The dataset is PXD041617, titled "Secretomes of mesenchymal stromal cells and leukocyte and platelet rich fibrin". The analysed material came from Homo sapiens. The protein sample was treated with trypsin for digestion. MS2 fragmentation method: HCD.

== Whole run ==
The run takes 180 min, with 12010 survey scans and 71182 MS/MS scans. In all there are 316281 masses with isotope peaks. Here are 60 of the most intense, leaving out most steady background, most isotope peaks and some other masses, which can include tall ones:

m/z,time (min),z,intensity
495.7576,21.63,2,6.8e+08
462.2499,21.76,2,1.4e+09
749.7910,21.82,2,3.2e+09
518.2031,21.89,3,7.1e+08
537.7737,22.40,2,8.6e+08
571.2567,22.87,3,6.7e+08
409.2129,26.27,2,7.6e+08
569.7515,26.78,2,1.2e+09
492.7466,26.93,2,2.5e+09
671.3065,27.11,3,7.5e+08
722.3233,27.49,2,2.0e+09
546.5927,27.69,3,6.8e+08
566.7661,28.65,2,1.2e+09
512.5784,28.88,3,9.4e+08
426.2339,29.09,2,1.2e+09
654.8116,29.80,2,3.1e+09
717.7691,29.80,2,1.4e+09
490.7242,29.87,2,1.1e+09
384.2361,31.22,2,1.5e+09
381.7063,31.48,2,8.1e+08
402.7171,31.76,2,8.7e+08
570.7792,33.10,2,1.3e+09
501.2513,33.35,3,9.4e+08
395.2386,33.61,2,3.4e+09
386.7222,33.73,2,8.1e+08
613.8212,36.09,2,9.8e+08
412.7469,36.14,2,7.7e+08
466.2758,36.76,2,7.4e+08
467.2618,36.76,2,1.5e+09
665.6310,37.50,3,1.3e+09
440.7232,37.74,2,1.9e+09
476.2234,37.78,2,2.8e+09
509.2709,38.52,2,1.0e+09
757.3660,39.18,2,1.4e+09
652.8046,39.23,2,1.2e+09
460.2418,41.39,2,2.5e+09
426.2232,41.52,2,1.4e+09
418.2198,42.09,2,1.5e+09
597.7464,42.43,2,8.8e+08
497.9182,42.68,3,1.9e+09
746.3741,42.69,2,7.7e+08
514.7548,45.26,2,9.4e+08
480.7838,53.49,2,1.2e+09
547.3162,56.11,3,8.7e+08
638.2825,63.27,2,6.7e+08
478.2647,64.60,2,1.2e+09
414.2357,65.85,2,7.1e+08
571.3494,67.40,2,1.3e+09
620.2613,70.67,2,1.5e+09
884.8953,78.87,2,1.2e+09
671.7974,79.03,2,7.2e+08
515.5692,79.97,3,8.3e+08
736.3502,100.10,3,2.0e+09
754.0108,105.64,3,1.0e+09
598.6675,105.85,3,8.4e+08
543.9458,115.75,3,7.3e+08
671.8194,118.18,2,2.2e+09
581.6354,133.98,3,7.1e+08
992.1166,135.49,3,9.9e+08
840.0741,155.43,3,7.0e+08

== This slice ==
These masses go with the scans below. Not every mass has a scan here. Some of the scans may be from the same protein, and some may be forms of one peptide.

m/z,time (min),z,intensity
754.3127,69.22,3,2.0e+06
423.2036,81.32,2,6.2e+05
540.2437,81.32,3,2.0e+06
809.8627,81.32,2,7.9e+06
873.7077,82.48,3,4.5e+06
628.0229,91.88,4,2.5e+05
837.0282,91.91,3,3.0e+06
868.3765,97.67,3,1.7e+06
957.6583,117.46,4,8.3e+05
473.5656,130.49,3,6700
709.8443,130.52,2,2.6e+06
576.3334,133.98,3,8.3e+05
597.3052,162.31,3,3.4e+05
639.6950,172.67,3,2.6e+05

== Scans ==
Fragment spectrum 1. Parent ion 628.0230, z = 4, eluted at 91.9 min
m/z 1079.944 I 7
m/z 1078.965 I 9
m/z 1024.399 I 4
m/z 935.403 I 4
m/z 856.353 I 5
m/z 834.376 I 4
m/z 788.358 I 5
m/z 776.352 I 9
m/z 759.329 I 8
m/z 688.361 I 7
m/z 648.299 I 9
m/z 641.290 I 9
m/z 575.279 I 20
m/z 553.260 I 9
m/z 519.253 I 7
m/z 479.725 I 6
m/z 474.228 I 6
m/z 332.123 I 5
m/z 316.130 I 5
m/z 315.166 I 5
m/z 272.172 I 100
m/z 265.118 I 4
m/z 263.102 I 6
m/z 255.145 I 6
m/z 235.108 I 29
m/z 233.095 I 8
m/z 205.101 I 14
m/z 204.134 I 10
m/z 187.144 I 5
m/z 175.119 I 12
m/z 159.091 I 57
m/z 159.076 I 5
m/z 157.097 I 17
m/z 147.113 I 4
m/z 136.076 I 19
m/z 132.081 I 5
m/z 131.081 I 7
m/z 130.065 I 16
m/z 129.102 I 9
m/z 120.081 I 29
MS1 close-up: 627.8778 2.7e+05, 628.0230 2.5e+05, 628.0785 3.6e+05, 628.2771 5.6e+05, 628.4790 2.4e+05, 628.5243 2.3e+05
Assignments:
120.081 immonium F
129.102 y1-H2O
131.081 internal-SA-CO
136.076 immonium Y
147.113 y1
159.076 internal-SA
159.091 immonium W
204.134 y2
235.108 a2
263.102 b2
315.166 y3-H2O
316.130 internal-EW
332.123 b3-H2O
519.253 y4
648.299 y5
759.329 y6-NH3
776.352 y6
834.376 y14++
1079.944 b18-H2O++
Interpretation: DFSAEYEEDGKYEGLQEWEGK (probable, 90%)

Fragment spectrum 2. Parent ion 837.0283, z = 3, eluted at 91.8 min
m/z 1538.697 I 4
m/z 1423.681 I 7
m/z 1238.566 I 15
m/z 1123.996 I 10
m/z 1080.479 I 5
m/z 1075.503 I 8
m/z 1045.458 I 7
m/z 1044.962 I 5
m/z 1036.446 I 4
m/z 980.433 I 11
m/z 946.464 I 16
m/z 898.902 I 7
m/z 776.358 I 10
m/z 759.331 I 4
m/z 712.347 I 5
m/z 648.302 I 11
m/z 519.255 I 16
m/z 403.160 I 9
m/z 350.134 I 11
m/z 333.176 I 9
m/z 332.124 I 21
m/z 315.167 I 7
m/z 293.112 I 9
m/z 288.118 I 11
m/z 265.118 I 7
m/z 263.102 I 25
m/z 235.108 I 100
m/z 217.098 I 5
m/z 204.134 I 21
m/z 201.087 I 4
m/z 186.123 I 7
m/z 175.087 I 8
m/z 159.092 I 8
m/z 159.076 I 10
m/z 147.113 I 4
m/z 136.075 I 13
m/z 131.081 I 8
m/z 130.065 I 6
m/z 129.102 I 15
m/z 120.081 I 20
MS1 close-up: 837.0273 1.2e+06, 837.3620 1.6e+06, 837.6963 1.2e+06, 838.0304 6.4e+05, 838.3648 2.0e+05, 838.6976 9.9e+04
Same neutral mass as scan 1, at another charge and at about the same time. The peaks in common include scan 1's b2, y1, y2, y4, y5 and y6.
Assignments:
120.081 immonium F
129.102 y1-H2O
131.081 internal-SA-CO
136.075 immonium Y
147.113 y1
159.076 internal-SA
159.092 immonium W
186.123 y2-H2O
201.087 internal-AE
204.134 y2
235.108 a2
263.102 b2
265.118 internal-EY-CO
288.118 internal-SAE
293.112 internal-EY
315.167 y3-H2O
332.124 b3-H2O
333.176 y3
350.134 b3
403.160 b4-H2O
519.255 y4
648.302 y5
712.347 y12++
759.331 y6-NH3
776.358 y6
898.902 y15++
946.464 y8
980.433 y16++
1036.446 y17-NH3++
1044.962 y17++
1045.458 y17++ isotope
1075.503 y9
1080.479 y18++
1123.996 y19++
1238.566 y10
1423.681 y12
1538.697 y13
Interpretation: DFSAEYEEDGKYEGLQEWEGK (confident, 99%)

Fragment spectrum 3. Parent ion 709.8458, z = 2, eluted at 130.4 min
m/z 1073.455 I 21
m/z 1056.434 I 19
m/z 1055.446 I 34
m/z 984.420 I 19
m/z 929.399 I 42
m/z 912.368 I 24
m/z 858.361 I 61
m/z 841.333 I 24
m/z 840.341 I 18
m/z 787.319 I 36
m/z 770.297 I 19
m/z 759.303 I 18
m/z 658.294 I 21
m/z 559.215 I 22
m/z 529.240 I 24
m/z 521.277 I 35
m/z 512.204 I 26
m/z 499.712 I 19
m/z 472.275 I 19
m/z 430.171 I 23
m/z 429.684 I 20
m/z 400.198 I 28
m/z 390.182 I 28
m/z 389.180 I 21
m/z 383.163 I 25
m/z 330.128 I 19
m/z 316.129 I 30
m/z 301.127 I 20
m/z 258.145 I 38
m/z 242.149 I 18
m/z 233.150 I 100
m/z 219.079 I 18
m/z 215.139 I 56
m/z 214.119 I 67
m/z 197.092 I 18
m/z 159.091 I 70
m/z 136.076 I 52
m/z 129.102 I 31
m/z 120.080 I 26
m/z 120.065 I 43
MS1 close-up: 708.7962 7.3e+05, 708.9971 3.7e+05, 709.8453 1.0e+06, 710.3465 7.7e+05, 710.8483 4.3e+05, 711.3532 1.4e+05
Assignments:
120.065 y1
159.091 immonium W
197.092 b2-NH3
214.119 b2
215.139 y2-H2O
233.150 y2
258.145 internal-SGL
301.127 internal-NW
316.129 internal-WE
330.128 internal-EEA
400.198 b3
430.171 internal-NWE
472.275 y5-H2O
529.240 b4
559.215 internal-NWEE
770.297 b6-NH3
787.319 b6
841.333 b7-NH3
858.361 b7
912.368 b8-NH3
929.399 b8
1055.446 b10-H2O
1056.434 b10-NH3
1073.455 b10
Interpretation: VNWEEEAASGLLT (confident, 99%)

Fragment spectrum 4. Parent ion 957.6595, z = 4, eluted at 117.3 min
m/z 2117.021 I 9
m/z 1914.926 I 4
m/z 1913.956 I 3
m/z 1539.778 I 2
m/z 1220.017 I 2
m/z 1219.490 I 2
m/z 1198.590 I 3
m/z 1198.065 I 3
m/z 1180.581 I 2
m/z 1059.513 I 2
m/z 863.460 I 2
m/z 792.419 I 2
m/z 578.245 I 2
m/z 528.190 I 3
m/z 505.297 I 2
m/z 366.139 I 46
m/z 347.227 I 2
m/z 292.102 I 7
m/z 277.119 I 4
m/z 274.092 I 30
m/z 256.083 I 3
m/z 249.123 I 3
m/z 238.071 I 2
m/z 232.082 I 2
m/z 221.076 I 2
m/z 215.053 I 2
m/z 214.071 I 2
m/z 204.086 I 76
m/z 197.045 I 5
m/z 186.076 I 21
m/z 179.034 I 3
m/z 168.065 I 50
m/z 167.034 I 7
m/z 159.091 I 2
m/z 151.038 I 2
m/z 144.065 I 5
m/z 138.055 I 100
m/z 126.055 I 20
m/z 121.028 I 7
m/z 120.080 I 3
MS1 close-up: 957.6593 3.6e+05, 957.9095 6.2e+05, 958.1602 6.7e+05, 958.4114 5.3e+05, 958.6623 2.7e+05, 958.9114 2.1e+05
Assignments: none
Interpretation: unidentified

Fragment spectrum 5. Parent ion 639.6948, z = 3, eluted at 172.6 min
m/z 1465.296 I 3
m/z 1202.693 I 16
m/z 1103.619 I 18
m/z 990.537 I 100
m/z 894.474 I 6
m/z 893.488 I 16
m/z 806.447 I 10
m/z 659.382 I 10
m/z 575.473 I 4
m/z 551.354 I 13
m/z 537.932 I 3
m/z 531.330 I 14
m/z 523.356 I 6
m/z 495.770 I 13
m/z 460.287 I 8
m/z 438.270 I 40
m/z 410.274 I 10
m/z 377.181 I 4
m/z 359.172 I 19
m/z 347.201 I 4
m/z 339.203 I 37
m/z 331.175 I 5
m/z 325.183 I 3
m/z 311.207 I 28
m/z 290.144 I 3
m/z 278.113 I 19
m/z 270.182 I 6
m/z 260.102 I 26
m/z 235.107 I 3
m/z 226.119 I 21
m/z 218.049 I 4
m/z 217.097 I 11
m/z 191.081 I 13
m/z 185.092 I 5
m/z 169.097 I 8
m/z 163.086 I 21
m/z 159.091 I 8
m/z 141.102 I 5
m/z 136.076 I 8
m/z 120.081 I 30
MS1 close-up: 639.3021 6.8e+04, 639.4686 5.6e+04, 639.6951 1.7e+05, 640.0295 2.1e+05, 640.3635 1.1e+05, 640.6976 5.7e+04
Assignments:
120.081 immonium F
141.102 internal-PA-CO
163.086 a1
169.097 internal-PA
185.092 internal-PS
191.081 b1
217.097 internal-SF-H2O
226.119 internal-PAG
235.107 internal-SF
260.102 b2-H2O
270.182 internal-GIV
278.113 b2
339.203 internal-PAGI
347.201 y3
359.172 b3-H2O
377.181 b3
438.270 internal-PAGIV
460.287 y4
495.770 y9++
531.330 y5
551.354 internal-PAGIVI
659.382 y6
806.447 y7
893.488 y8
990.537 y9
1103.619 y10
1202.693 y11
Interpretation: (carb)-FSVPAGIVIPSFQALTAR (probable, 90%)

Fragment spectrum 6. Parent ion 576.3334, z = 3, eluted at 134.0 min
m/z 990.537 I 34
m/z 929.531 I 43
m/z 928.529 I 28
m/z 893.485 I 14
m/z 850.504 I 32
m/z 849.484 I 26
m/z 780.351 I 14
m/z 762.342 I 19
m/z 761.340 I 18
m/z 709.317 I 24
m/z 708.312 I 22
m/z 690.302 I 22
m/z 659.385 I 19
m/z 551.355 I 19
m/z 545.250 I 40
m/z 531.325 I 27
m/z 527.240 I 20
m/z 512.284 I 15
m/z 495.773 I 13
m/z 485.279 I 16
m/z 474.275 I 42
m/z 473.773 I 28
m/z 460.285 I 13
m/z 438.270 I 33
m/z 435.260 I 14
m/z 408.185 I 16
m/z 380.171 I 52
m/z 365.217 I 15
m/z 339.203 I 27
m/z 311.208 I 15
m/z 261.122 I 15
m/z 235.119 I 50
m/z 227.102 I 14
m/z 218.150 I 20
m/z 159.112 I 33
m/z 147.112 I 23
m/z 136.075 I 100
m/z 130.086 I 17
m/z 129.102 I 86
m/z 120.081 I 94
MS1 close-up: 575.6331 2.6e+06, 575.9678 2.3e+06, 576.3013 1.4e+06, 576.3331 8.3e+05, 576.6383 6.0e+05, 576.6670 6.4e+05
Compared with scan 5, this peptide measures about 190.08 Da lighter. Recurring here: scan 5's y4, y5, y6, y8, y9 and y9++.
Assignments:
120.081 immonium F
159.112 a2
339.203 internal-PAGI
438.270 internal-PAGIV
460.285 y4
495.773 y9++
531.325 y5
551.355 internal-PAGIVI
659.385 y6
893.485 y8
990.537 y9
Interpretation: SVPAGIVIPSFQALTAR (probable, 90%)

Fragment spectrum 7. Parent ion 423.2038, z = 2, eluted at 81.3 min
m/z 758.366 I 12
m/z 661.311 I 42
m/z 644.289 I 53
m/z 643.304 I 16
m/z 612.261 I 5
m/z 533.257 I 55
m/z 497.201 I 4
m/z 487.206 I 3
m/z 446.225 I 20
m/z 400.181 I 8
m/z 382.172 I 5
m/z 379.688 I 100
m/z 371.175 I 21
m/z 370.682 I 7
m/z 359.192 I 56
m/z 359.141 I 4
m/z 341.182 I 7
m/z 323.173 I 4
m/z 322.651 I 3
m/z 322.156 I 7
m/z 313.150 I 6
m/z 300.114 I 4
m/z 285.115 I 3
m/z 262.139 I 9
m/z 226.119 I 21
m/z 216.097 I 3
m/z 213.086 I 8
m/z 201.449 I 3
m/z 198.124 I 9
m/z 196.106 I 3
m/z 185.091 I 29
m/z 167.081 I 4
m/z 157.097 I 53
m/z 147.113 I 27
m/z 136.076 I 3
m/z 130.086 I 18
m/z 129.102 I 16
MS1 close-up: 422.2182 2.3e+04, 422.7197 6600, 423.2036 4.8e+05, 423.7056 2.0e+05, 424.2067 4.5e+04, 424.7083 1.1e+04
Assignments:
129.102 y1-H2O
130.086 y1-NH3
147.113 y1
157.097 a2
167.081 b2-H2O
185.091 b2
198.124 internal-PQ-CO
213.086 internal-PD
216.097 internal-QS
226.119 internal-PQ
262.139 y2
313.150 b3
322.156 y6-H2O++
322.651 y6-NH3++
341.182 y3-H2O
359.192 y3
370.682 y7-H2O++
371.175 y7-NH3++
379.688 y7++
382.172 b4-H2O
400.181 b4
446.225 y4
487.206 b5
533.257 y5
612.261 internal-PQSSPD
643.304 y6-H2O
644.289 y6-NH3
661.311 y6
758.366 y7
Interpretation: SPQSSPDK (confident, 99%)

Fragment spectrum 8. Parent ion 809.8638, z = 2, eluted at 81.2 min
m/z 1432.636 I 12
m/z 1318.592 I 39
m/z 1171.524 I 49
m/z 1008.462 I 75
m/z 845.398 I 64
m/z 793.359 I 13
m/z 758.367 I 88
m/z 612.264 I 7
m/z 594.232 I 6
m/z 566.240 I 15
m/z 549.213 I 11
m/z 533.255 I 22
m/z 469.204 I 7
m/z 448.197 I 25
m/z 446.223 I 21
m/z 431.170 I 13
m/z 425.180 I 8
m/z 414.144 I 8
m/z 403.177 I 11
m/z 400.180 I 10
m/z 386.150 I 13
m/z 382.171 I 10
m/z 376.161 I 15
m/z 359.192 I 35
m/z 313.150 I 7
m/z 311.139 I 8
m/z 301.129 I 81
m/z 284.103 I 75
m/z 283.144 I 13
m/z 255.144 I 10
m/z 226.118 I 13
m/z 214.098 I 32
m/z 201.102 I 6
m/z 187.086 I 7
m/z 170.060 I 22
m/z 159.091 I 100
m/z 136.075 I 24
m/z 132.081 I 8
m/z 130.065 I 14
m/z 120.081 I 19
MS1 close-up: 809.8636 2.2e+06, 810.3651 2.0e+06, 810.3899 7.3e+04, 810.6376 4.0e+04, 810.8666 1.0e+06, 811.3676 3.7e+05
Relative to scan 7, this peptide measures about 773.32 Da heavier. The two peak together, so the shorter may have broken off the longer in the ion source. Recurring here: scan 7's y3, y4, y5 and y7.
Assignments:
120.081 immonium F
136.075 immonium Y
159.091 immonium W
226.118 internal-PQ
283.144 internal-FY-CO
284.103 b2-NH3
301.129 b2
311.139 internal-FY
313.150 internal-SPQ
359.192 y3
400.180 internal-SPQS
425.180 internal-NFY
431.170 b3-NH3
446.223 y4
448.197 b3
533.255 y5
594.232 b4-NH3
612.264 internal-PQSSPD
758.367 y7
845.398 y8
1008.462 y9
1171.524 y10
1318.592 y11
1432.636 y12
Interpretation: WNFYYSPQSSPDK (confident, 99%)

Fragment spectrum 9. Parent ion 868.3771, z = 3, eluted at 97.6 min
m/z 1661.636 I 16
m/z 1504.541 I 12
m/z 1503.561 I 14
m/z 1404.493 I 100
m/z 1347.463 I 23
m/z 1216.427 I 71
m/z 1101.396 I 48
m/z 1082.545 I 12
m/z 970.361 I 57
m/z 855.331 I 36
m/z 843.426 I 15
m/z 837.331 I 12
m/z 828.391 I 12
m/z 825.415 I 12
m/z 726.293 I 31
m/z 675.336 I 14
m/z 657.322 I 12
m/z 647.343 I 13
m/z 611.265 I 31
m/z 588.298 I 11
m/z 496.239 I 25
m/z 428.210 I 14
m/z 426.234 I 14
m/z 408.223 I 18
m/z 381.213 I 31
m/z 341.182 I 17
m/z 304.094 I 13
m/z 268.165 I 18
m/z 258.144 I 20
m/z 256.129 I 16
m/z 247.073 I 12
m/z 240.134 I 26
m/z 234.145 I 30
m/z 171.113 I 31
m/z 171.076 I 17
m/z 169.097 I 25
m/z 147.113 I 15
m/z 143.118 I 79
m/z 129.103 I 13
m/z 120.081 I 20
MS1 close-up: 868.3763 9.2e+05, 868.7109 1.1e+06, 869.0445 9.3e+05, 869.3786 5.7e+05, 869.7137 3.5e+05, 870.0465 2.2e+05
Assignments:
120.081 immonium F
129.103 y1-H2O
143.118 a2
147.113 y1
169.097 internal-PA
171.113 b2
234.145 y2
240.134 b3-H2O
247.073 internal-MD
256.129 internal-ASP
258.144 b3
268.165 internal-PAV
304.094 internal-GMD
341.182 b4-H2O
381.213 y3
426.234 internal-PAVGT
428.210 b5-H2O
496.239 y4
588.298 b7
611.265 y5
657.322 b8-H2O
675.336 b8
726.293 y6
825.415 b10-H2O
837.331 y7-H2O
843.426 b10
855.331 y7
970.361 y8
1082.545 b13-H2O
1101.396 y9
1216.427 y10
1347.463 y11
1404.493 y12
1503.561 y13
1661.636 y15
Interpretation: GISTSAASPAVGTVGMDMDEDDDFSK (confident, 99%)

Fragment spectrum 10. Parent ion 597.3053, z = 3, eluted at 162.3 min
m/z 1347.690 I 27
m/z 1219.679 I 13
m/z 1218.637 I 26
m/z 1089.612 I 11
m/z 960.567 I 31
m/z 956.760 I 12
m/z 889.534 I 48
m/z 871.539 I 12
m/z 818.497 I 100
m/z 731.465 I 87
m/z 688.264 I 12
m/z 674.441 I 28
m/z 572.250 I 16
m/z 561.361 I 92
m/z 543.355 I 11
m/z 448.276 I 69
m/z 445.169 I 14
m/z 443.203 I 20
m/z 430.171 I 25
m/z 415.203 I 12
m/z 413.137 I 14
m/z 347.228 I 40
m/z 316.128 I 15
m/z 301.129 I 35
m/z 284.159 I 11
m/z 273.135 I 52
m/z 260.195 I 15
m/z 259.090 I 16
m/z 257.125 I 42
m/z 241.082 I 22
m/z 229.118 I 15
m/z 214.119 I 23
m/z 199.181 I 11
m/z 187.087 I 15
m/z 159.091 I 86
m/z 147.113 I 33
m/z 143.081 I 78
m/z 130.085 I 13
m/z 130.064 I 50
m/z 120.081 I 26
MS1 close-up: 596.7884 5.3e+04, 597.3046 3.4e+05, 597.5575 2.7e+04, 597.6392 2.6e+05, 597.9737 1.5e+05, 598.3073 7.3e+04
Assignments:
130.085 y1-NH3
143.081 b1
147.113 y1
159.091 immonium W
241.082 internal-EE-H2O
257.125 b2
259.090 internal-EE
260.195 y2
273.135 internal-NW-CO
301.129 internal-NW
316.128 internal-WE
347.228 y3
415.203 a3
430.171 internal-NWE
443.203 b3
445.169 internal-WEE
448.276 y4
543.355 y5-H2O
561.361 y5
572.250 b4
674.441 y6
731.465 y7
818.497 y8
871.539 y9-H2O
889.534 y9
960.567 y10
1089.612 y11
1218.637 y12
1347.690 y13
Interpretation: (carb)-VNWEEEAASGLLTSLK (probable, 85%)

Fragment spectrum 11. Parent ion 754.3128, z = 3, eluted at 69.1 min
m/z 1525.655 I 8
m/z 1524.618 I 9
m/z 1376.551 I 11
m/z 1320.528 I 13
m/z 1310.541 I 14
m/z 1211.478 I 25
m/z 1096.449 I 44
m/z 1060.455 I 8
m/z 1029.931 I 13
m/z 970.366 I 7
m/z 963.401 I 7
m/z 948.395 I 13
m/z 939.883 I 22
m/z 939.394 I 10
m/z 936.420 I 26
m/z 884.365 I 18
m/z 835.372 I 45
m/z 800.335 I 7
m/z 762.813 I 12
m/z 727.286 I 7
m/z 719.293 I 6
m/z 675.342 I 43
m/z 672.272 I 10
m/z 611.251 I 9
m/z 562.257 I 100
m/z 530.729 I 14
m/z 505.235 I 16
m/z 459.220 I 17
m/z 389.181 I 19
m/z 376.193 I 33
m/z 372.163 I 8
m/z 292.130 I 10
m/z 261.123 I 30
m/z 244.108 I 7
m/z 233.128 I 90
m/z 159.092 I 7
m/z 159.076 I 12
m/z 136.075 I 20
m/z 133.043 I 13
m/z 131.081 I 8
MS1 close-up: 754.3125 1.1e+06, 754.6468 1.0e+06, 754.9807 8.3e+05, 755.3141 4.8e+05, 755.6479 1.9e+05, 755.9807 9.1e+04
Assignments:
131.081 a2
159.076 b2
970.366 y8
Interpretation: SAASPAVGTVGMDM(ox)DEDDDFSK (unlikely, 30%); or SAASPAVGTVGM(ox)DMDEDDDFSK (unlikely, 20%)
These differ only in where the modification sits.

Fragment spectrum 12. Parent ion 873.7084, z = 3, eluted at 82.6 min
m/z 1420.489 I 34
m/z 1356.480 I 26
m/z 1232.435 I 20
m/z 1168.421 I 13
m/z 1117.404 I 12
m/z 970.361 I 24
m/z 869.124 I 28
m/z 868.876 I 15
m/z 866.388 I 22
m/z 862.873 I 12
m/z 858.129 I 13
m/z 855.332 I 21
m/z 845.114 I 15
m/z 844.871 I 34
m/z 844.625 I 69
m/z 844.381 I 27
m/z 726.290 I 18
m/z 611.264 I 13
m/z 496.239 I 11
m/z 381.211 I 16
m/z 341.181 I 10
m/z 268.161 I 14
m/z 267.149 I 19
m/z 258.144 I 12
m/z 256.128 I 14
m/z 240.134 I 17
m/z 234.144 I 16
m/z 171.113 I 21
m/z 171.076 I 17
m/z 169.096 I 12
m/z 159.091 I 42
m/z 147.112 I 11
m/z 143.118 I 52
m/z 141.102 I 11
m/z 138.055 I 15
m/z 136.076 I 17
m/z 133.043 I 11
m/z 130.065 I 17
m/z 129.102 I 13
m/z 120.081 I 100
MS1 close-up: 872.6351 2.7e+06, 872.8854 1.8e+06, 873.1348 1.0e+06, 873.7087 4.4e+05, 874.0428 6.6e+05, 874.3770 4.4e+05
Against scan 9, this peptide measures about 15.99 Da heavier. Recurring here: scan 9's y1, y2, y3, y4, y5, y6, y7 and y8. Moved by the same mass: that scan's y9 to 1117.404, y10 to 1232.435, y12 to 1420.489.
Assignments:
120.081 immonium F
129.102 y1-H2O
141.102 internal-PA-CO
143.118 a2
147.112 y1
169.096 internal-PA
171.113 b2
234.144 y2
240.134 b3-H2O
256.128 internal-ASP
258.144 b3
341.181 b4-H2O
381.211 y3
496.239 y4
611.264 y5
726.290 y6
855.332 y7
970.361 y8
1117.404 y9
1168.421 y10-CH4SO
1232.435 y10
1356.480 y12-CH4SO
1420.489 y12
Interpretation: GISTSAASPAVGTVGMDM(ox)DEDDDFSK (confident, 98%)

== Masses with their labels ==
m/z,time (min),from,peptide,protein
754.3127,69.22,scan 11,SAASPAVGTVGMDM(ox)DEDDDFSK (only a guess),"APOB, if the peptide is right"
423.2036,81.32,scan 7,SPQSSPDK,APOB
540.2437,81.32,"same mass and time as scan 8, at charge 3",WNFYYSPQSSPDK,APOB
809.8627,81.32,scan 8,WNFYYSPQSSPDK,APOB
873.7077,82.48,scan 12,GISTSAASPAVGTVGMDM(ox)DEDDDFSK,APOB
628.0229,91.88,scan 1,DFSAEYEEDGKYEGLQEWEGK,APOB
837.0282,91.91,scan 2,DFSAEYEEDGKYEGLQEWEGK,APOB
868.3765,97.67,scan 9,GISTSAASPAVGTVGMDMDEDDDFSK,APOB
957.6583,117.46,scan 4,unlabelled,-
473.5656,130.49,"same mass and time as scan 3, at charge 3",VNWEEEAASGLLT,APOB
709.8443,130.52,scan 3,VNWEEEAASGLLT,APOB
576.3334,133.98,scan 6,SVPAGIVIPSFQALTAR,APOB
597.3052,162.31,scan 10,(carb)-VNWEEEAASGLLTSLK,APOB
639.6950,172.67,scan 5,(carb)-FSVPAGIVIPSFQALTAR,APOB

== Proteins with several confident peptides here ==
- Scans 1, 2, 3, 5, 6, 7, 8, 9, 10 and 12: 8 peptides of Apolipoprotein B-100 (APOB, P04114). These scans cover residues 3869-3886, 3953-3973, 3996-4034 and 4056-4071 of its 4563 residues. Scan 11 may belong here too.